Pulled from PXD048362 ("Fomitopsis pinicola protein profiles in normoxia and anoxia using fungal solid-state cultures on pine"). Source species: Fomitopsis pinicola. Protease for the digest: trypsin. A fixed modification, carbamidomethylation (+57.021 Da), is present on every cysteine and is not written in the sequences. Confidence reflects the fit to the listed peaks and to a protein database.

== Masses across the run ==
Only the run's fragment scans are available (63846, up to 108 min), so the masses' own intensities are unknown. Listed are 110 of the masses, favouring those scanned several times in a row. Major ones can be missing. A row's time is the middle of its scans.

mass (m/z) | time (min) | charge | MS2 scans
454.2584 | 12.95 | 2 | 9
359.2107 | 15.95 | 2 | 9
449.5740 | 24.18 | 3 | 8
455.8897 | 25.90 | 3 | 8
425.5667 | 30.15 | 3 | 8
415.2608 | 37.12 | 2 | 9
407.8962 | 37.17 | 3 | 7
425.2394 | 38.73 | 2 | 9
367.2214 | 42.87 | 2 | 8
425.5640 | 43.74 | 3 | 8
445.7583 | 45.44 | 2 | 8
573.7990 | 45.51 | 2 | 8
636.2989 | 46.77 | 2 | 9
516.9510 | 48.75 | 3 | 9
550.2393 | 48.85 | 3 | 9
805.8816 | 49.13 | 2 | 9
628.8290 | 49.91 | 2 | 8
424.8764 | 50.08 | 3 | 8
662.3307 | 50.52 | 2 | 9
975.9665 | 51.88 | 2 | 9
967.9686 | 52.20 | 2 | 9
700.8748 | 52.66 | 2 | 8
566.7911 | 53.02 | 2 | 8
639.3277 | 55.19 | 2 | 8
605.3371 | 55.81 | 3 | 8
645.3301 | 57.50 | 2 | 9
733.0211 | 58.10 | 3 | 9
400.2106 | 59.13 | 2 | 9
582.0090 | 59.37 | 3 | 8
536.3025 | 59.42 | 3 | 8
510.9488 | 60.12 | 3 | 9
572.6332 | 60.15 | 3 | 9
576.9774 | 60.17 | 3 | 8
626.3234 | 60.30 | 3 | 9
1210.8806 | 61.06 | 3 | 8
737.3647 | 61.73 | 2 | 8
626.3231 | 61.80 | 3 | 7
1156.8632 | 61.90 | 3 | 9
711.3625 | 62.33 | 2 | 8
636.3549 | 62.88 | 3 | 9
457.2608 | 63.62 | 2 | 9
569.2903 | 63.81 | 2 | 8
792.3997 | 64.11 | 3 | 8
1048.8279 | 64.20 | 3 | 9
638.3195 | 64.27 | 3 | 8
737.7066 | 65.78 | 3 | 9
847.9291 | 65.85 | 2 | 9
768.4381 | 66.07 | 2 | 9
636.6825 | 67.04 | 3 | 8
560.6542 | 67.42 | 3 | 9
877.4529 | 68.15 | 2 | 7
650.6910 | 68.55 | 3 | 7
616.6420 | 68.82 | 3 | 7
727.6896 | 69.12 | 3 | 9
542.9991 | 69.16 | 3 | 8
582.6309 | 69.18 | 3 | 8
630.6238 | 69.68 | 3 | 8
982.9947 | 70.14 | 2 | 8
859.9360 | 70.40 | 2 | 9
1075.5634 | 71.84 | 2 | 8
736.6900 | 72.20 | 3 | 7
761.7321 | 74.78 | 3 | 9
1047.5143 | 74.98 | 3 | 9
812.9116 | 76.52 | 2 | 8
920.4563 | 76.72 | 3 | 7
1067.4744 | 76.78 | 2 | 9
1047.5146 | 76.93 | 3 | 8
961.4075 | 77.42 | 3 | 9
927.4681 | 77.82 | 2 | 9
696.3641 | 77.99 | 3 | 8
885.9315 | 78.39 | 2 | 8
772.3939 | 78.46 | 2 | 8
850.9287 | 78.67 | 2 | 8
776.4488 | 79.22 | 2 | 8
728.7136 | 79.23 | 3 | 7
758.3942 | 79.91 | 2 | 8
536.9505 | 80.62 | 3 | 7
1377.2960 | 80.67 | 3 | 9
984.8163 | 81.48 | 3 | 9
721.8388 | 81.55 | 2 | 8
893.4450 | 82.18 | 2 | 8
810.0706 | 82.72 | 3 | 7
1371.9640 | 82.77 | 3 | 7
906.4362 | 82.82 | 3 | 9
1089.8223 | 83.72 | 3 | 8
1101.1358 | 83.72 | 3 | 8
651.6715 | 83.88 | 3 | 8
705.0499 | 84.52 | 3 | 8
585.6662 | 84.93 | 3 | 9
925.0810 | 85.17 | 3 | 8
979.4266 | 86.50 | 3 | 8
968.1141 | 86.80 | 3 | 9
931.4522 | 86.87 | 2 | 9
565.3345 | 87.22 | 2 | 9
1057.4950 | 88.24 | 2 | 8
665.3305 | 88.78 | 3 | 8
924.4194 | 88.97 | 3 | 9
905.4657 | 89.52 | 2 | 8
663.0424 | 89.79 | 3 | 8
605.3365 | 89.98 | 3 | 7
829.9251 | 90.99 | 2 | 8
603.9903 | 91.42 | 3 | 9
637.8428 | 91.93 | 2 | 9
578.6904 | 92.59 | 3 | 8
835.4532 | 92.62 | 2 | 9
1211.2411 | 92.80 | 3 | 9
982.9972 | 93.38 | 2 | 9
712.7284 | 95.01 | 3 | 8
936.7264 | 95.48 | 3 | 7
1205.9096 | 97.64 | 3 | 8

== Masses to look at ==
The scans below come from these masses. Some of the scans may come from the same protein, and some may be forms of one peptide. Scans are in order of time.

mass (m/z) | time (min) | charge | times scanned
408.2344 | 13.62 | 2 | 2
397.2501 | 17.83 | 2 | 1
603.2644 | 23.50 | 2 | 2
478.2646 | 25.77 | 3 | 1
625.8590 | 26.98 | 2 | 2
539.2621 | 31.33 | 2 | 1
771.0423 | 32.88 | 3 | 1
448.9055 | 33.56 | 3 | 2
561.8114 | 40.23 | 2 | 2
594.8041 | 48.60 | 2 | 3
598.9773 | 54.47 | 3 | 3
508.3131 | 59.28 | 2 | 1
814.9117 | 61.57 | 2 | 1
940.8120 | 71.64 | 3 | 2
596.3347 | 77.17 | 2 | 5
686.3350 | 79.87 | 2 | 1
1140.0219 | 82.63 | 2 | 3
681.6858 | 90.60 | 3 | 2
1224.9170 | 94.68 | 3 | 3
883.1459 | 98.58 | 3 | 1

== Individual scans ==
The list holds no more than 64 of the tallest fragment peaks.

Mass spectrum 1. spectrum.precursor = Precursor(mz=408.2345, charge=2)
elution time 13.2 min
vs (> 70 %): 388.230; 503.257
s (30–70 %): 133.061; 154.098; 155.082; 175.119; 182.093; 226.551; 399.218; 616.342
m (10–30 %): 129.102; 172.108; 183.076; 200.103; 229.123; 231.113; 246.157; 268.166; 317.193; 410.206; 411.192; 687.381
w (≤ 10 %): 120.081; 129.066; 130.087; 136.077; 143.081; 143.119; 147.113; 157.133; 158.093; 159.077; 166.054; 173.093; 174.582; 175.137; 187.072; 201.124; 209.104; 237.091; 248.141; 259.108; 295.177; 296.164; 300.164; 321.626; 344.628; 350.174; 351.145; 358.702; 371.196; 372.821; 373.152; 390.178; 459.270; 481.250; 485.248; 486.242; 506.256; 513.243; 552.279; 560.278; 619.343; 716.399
Assignments: no assignments
First choice: no confident match

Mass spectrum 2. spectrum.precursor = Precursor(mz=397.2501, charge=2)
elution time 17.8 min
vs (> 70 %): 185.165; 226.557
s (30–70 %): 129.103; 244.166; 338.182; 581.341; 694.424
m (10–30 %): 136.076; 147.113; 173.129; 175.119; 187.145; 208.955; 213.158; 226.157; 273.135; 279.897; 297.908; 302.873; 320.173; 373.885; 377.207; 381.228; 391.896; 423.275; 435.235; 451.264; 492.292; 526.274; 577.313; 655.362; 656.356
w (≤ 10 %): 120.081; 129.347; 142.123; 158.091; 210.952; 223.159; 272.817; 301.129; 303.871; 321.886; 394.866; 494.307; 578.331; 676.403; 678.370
Assignments: a2 185.165 | y5 581.341 | internal-SLH 338.182 | y1-H2O 129.103 | y2 244.166 | y6 694.424 | internal-SLHP 435.235 | y1 147.113 | b2 213.158 | y3 381.228 | internal-LSLH 451.264 | y2-H2O 226.157 | internal-SLH-H2O 320.173 | y4 494.307 | y6-H2O 676.403
First choice: VLSLHPK
How sure: near certain

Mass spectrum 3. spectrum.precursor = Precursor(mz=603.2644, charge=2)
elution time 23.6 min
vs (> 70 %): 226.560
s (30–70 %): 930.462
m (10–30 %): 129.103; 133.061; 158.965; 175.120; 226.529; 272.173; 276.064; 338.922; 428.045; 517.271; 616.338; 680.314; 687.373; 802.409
Assignments: y9 930.462 | y1 175.120 | y7 687.373 | y8 802.409 | y6 616.338 | y5 517.271 | b2 276.064
First choice: DCQDAVEAAAR
How sure: near certain

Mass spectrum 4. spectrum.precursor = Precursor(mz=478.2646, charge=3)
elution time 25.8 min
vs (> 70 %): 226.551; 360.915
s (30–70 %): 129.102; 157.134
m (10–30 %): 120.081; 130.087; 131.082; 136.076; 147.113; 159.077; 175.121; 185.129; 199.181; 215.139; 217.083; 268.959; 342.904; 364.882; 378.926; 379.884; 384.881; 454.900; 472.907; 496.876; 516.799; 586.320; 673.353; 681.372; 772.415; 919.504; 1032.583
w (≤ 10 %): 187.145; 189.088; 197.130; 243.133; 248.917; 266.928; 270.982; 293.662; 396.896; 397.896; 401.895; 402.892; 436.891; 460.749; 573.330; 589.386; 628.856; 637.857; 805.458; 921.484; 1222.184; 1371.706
Assignments: y1-H2O 129.102 | y7 919.504 | a2 131.082 | y1 147.113 | y8 2+ 516.799 | b2 159.077 | y1-NH3 130.087 | y8 1032.583 | y11 2+ 681.372 | y10-H2O 2+ 628.856 | y9 2+ 573.330 | y6 805.458 | y10 2+ 637.857 | y4 589.386
First choice: ASELLNTDKWKK
How sure: near certain

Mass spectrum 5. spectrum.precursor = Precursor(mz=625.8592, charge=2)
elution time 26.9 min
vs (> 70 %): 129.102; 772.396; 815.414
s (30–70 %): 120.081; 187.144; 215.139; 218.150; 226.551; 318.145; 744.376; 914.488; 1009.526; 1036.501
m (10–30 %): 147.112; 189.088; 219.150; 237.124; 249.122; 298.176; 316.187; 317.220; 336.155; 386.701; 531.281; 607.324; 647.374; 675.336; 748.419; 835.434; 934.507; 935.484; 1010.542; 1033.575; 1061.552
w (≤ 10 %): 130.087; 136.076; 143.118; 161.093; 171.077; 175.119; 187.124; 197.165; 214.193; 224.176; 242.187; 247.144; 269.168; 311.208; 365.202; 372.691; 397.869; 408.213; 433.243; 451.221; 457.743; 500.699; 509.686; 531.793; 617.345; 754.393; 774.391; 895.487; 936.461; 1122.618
Assignments: y1-H2O 129.102 | imm F 120.081 | y10 1009.526 | y2 218.150 | y1 147.112 | b9 934.507 | y8 748.419 | b8 835.434 | y7 647.374 | b10 1033.575 | y3 317.220 | y9 895.487 | y1-NH3 130.087 | y11 1122.618 | b2 242.187 | b2-H2O 224.176 | parent-NH3 2+ 617.345 | a2 214.193
First choice: KINFTGSSVVAK
How sure: near certain

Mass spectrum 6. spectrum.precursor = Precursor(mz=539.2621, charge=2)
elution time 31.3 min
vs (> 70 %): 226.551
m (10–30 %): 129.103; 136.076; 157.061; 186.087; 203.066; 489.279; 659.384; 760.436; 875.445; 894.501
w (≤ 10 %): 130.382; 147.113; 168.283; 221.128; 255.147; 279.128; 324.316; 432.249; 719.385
Assignments: y5 489.279 | y7 659.384 | b2 203.066 | y8 760.436 | y9 875.445 | y4 432.249
First choice: SDDTGLGGLSR
How sure: near certain

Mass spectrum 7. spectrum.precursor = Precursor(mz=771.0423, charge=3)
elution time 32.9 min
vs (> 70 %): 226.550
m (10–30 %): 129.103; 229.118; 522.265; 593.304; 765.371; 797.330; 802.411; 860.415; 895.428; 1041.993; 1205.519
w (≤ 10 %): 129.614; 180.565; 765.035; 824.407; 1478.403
Assignments: y18 2+ 895.428 | parent-NH3 3+ 765.371 | y8 802.411 | b5 522.265 | y11 1205.519 | y21 2+ 1041.993 | b2 229.118 | b6 593.304 | y16 2+ 824.407 | parent-H2O 3+ 765.035
First choice: EVVGHAAAATAKDCQDAVEAAAR
How sure: very likely

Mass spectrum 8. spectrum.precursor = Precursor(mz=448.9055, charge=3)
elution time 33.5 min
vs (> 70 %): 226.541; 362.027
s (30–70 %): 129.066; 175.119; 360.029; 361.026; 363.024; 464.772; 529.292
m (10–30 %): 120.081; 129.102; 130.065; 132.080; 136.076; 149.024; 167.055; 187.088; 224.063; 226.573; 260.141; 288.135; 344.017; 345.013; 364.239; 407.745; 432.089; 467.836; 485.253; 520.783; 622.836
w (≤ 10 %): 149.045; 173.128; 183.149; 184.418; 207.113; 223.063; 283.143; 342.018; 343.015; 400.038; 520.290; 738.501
Assignments: y9 2+ 529.292 | y1 175.119 | y8 2+ 464.772 | a2 260.141 | y9-NH3 2+ 520.783 | b2 288.135 | y7 2+ 407.745 | y9-H2O 2+ 520.290
First choice: TWENSPLSVRR
How sure: near certain

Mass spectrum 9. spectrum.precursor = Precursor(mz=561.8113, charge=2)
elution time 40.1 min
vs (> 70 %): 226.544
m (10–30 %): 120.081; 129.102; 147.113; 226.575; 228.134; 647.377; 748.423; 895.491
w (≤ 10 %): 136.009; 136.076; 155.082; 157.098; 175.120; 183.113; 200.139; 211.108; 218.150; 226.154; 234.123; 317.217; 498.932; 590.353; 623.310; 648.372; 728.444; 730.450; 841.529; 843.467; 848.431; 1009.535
Relative to scan 5, this peptide measures about 128.10 Da lighter. The peaks in common include scan 5's y1, y2, y3, y7, y8, y9 and y10.
Assignments: b2 228.134 | y1-H2O 129.102 | y7 647.377 | y8 748.423 | y9 895.491 | imm F 120.081 | y1 147.113 | a2 200.139 | y3 317.217 | y10 1009.535 | b2-NH3 211.108 | y2 218.150 | y6 590.353
First choice: INFTGSSVVAK
How sure: near certain

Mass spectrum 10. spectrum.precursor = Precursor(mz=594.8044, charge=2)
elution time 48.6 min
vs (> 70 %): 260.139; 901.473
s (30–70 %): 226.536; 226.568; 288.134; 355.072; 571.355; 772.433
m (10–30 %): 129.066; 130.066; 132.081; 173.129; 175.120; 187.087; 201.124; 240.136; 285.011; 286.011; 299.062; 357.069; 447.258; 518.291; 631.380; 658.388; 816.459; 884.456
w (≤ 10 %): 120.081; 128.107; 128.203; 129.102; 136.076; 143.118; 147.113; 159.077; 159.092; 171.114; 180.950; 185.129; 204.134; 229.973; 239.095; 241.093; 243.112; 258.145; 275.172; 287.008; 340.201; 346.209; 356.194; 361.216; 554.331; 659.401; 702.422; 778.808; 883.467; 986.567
Assignments: y8 901.473 | a2 260.139 | y7 772.433 | b2 288.134 | y5 571.355 | internal-LS-CO 173.129 | y6 658.388 | y8-NH3 884.456 | y1 175.120 | internal-LS 201.124 | y8-H2O 883.467 | imm W 159.092 | y3 361.216 | y5-NH3 554.331
First choice: TWENSPLSVR
How sure: near certain

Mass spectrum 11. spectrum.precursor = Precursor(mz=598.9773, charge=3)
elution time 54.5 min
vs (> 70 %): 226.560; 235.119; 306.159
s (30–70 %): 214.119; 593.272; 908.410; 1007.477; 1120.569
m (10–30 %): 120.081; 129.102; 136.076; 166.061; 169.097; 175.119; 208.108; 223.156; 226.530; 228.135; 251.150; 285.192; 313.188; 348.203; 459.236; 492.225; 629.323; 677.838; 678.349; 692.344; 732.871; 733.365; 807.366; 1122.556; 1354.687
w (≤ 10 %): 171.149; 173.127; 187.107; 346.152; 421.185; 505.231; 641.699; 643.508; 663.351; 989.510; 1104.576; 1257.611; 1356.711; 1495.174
Assignments: y2 306.159 | internal-PH 235.119 | y9 1007.477 | b3 214.119 | y8 908.410 | y10 1120.569 | y5 593.272 | y12 2+ 677.838 | y6 692.344 | internal-PHI 348.203 | y7 807.366 | b4 313.188 | y12 1354.687 | internal-VQ 228.135 | y11 2+ 629.323 | y13-NH3 2+ 733.365 | a4 285.192 | y1 175.119 | internal-HI-CO 223.156 | y4 492.225 | y13-H2O 2+ 732.871 | internal-HI 251.150 | y11 1257.611 | b14-H2O 1356.711 | y3 421.185
First choice: GGVVQPHIVTDVTADMR
How sure: near certain

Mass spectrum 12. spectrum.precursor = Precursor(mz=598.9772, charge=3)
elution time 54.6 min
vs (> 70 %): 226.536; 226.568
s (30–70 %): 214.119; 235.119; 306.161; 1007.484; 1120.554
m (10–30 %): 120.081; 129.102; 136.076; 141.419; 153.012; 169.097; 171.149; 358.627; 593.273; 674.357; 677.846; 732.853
The same precursor as scan 11 and at about the same time. Recurring here: that scan's b3, y2, y5, y9 and y12 2+.
Assignments: y2 306.161 | b3 214.119 | y9 1007.484 | y5 593.273 | y12 2+ 677.846
First choice: GGVVQPHIVTDVTADMR
How sure: very likely

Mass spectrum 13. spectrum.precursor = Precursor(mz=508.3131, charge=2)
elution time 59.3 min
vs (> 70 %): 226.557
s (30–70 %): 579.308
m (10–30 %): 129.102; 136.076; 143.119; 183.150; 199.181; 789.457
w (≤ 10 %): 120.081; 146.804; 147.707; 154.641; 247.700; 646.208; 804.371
Assignments: y5 579.308 | imm Y 136.076 | y1-H2O 129.102 | a2 199.181 | y7 789.457
First choice: LLPLPYATK
How sure: likely

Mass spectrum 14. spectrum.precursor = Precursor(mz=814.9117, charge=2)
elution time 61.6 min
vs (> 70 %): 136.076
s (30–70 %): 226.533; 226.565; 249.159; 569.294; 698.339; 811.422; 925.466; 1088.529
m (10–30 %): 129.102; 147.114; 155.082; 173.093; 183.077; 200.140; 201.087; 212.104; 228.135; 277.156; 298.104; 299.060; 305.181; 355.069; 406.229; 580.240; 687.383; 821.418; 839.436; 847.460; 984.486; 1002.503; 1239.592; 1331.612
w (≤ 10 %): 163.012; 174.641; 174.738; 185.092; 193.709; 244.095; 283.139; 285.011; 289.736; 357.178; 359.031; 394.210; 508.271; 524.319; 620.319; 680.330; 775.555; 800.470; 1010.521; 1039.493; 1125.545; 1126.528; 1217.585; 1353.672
Assignments: imm Y 136.076 | a2 249.159 | b2 277.156 | y11 1239.592 | y1-H2O 129.102 | y8 847.460 | y1 147.114 | y10 1125.545 | internal-NIE 357.178 | y9 1010.521
First choice: LYINDYNIESTGVK
How sure: near certain

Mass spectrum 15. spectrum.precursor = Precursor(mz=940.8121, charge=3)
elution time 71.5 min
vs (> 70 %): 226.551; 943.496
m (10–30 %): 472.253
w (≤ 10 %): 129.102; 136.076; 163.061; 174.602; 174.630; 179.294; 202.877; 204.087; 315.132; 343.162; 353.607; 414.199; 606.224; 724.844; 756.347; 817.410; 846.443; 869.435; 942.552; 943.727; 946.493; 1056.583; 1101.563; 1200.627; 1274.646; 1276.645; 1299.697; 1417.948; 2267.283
Assignments: y9 943.496 | y9 2+ 472.253 | y10 1056.583 | imm Y 136.076 | b5 414.199 | y8 846.443 | y12 1274.646 | b4 343.162 | b16 2+ 817.410 | b9 869.435 | internal-DAGA 315.132 | b8 756.347
First choice: VDAGAVDQLKGETYVSMLPGGQVTTQR
How sure: very likely

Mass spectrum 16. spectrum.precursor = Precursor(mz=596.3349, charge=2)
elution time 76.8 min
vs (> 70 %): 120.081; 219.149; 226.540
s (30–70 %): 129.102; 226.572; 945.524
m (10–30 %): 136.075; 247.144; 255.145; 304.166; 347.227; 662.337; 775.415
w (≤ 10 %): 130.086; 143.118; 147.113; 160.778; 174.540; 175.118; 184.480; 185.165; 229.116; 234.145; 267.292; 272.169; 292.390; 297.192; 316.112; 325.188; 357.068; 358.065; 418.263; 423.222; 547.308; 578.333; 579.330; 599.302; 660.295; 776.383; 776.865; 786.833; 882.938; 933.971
Assignments: imm F 120.081 | a2 219.149 | y9 945.524 | y1-H2O 129.102 | b2 247.144 | y7 775.415 | b3 304.166 | y6 662.337 | y3 347.227 | y5 547.308 | y1-NH3 130.086 | y1 147.113 | y4 418.263 | y2 234.145 | internal-DEA 316.112 | internal-LD 229.116
First choice: FVGLLDEALSK
How sure: near certain

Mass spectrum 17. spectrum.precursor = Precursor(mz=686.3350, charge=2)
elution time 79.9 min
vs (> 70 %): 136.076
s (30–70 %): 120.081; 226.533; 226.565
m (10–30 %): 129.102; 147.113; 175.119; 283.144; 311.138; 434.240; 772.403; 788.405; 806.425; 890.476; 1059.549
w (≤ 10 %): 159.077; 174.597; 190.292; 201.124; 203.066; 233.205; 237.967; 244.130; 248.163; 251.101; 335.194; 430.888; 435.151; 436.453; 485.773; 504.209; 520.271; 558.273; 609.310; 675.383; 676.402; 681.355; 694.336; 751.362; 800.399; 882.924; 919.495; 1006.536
Assignments: imm Y 136.076 | y3 434.240 | y1-H2O 129.102 | y7 806.425 | y1 147.113 | y7-H2O 788.405 | y8 919.495 | y2 248.163 | y9 1006.536 | b4-H2O 435.151 | y6 675.383 | b2 203.066
First choice: SDYSLMAAVWTK
How sure: near certain

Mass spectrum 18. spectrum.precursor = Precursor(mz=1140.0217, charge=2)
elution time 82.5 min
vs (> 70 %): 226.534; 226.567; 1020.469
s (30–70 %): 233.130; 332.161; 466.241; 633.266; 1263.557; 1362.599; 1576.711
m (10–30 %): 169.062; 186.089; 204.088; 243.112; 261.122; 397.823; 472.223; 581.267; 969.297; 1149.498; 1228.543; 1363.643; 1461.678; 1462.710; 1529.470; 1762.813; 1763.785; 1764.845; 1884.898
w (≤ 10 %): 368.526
Assignments: y9 1020.469 | internal-PYA 332.161 | y4 466.241 | internal-PYAWD 633.266 | y11 1263.557 | y14 1576.711 | y15 1762.813 | b2 186.089 | y13 1461.678 | y5 581.267 | b2-NH3 169.062 | y10 1149.498
First choice: GQPYAWDVVNEPLNDDGSFR
How sure: very likely

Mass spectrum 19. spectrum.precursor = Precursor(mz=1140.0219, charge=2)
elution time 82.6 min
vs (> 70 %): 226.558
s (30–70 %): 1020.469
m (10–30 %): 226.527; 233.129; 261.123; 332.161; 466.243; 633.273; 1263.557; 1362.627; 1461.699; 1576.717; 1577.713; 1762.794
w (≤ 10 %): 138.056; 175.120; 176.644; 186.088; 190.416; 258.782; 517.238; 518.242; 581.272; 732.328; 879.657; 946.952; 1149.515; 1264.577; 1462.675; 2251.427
Same precursor as scan 18 and at about the same time. Recurring here: scan 18's y4, y5, y9, y10, y11, y13, y14 and y15.
Assignments: y9 1020.469 | y11 1263.557 | y12 1362.627 | y4 466.243 | internal-PYA 332.161 | y14 isotope 1577.713 | y15 1762.794 | y14 1576.717 | internal-PY-CO 233.129 | y13 1461.699 | internal-PY 261.123 | b2 186.088 | internal-PYAW 518.242 | y10 1149.515 | y5 581.272 | b5 517.238 | y1 175.120
First choice: GQPYAWDVVNEPLNDDGSFR
How sure: near certain

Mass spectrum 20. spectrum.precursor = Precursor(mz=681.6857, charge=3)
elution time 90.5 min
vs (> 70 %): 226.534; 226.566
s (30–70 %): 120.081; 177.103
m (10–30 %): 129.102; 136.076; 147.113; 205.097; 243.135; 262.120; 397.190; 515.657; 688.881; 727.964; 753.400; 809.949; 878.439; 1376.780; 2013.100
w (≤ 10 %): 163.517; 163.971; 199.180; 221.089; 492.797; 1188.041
Assignments: imm F 120.081 | a2 177.103 | imm Y 136.076 | b2 205.097 | b3 262.120 | y13 2+ 688.881 | y1-H2O 129.102 | y1 147.113 | y14 2+ 753.400 | y15 2+ 809.949
First choice: GFGYIEFGDLDGLKDGLVK
How sure: very likely

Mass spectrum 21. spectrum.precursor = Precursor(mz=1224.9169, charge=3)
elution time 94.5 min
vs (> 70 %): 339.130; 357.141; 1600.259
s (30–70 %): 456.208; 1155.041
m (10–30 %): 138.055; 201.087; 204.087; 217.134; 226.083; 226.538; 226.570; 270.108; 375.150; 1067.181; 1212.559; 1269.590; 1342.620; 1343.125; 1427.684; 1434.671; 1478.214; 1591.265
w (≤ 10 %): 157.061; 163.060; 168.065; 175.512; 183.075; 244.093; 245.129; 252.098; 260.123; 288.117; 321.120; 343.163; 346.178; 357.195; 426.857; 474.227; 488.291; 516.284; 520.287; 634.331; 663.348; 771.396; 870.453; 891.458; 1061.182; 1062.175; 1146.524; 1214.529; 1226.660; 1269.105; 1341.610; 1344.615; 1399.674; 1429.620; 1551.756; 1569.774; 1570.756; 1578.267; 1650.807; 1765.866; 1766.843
Assignments: y28 2+ 1600.259 | b4-H2O 357.141 | y20 2+ 1155.041 | b5-H2O 456.208 | y23 2+ isotope 1343.125 | b3-H2O 270.108 | b2 201.087 | y12 1434.671 | y25 2+ 1427.684 | y21 2+ 1212.559 | y26 2+ 1478.214 | b4 375.150 | y28-H2O 2+ 1591.265 | y23 2+ 1342.620 | internal-PF-CO 217.134 | y22 2+ 1269.105 | y27 2+ 1551.756 | internal-PF 245.129 | y7 870.453 | y4 520.287 | internal-PFT 346.178 | b3 288.117 | internal-PFTGLF 663.348 | internal-PFTGL 516.284 | y5 634.331 | y6 771.396 | y20-NH3 2+ 1146.524 | a3 260.123 | b5 474.227 | b2-H2O 183.075
First choice: [+42.0106]-ASSSVPFTGLFIDGQYRPASDNGTYEVHNPFTR
How sure: near certain

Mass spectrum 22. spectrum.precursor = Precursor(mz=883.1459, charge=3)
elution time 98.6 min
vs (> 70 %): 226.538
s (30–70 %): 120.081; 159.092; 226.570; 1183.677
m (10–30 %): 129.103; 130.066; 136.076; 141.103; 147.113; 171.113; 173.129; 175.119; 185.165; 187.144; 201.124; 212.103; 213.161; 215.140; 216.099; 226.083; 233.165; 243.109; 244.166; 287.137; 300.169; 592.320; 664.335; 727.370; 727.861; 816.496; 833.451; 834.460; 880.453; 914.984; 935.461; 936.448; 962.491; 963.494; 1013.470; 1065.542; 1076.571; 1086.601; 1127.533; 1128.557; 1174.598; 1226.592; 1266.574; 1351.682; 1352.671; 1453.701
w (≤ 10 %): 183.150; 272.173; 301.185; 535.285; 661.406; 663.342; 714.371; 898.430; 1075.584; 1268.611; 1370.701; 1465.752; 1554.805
Assignments: y11 1183.677 | y1 175.119 | b2 216.099 | b3 287.137 | y7 816.496 | b13 1351.682 | b10-H2O 1076.571
First choice: SQALMAELLHEAGLPNGVLNIISTR
How sure: very likely

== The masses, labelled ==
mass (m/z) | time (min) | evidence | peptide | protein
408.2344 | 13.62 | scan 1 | no label | -
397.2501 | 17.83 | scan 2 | VLSLHPK | Aldehyde dehydrogenase domain-containing protein (S8DT42)
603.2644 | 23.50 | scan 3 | DCQDAVEAAAR | Aldehyde dehydrogenase domain-containing protein (S8DT42)
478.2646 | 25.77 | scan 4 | ASELLNTDKWKK | Aldehyde dehydrogenase domain-containing protein (S8DT42)
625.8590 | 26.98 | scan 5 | KINFTGSSVVAK | Aldehyde dehydrogenase domain-containing protein (S8DT42)
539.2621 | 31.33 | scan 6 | SDDTGLGGLSR | RRM domain-containing protein (S8DJ31)
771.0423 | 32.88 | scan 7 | EVVGHAAAATAKDCQDAVEAAAR | Aldehyde dehydrogenase domain-containing protein (S8DT42)
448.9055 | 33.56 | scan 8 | TWENSPLSVRR | Aldehyde dehydrogenase domain-containing protein (S8DT42)
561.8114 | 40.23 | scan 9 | INFTGSSVVAK | Aldehyde dehydrogenase domain-containing protein (S8DT42)
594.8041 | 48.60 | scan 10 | TWENSPLSVR | Aldehyde dehydrogenase domain-containing protein (S8DT42)
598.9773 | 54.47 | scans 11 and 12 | GGVVQPHIVTDVTADMR | Aldehyde dehydrogenase domain-containing protein (S8DT42)
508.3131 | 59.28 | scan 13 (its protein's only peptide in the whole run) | LLPLPYATK (uncertain) | N(6)-L-threonylcarbamoyladenine synthase (A0A165UDY6), if the peptide is right (rests on one peptide)
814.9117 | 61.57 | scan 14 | LYINDYNIESTGVK | Beta-xylanase (S8FN58)
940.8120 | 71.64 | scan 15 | VDAGAVDQLKGETYVSMLPGGQVTTQR | Aldehyde dehydrogenase domain-containing protein (S8DT42)
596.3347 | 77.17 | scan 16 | FVGLLDEALSK | Aldehyde dehydrogenase domain-containing protein (S8DT42)
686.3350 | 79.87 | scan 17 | SDYSLMAAVWTK | Aldehyde dehydrogenase domain-containing protein (S8DT42)
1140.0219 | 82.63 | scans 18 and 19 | GQPYAWDVVNEPLNDDGSFR | Beta-xylanase (S8FN58)
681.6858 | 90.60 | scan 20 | GFGYIEFGDLDGLKDGLVK | RRM domain-containing protein (S8DJ31)
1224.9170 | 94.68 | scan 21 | [+42.0106]-ASSSVPFTGLFIDGQYRPASDNGTYEVHNPFTR | Aldehyde dehydrogenase domain-containing protein (S8DT42)
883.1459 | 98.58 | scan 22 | SQALMAELLHEAGLPNGVLNIISTR | Aldehyde dehydrogenase domain-containing protein (S8DT42)

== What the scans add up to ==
- Scans 2, 3, 4, 5, 7, 8, 9, 10, 11, 12, 15, 16, 17, 21 and 22: 14 peptides of Aldehyde dehydrogenase domain-containing protein (FOMPIDRAFT_1131822, S8DT42, Fomitopsis schrenkii). These scans cover residues 2-57, 61-71, 77-88, 118-144, 188-212, 231-242, 340-350, 363-379, 408-419 and 479-485 of its 494 residues.
- Scans 6 and 20: 2 peptides of RRM domain-containing protein (FOMPIDRAFT_1026473, S8DJ31, Fomitopsis schrenkii). These scans cover residues 38-48 and 118-136 of its 479 residues.
- Scans 14, 18 and 19: 2 peptides of Beta-xylanase (FOMPIDRAFT_52379, S8FN58, Fomitopsis schrenkii). These scans cover residues 161-180 and 209-222 of its 361 residues.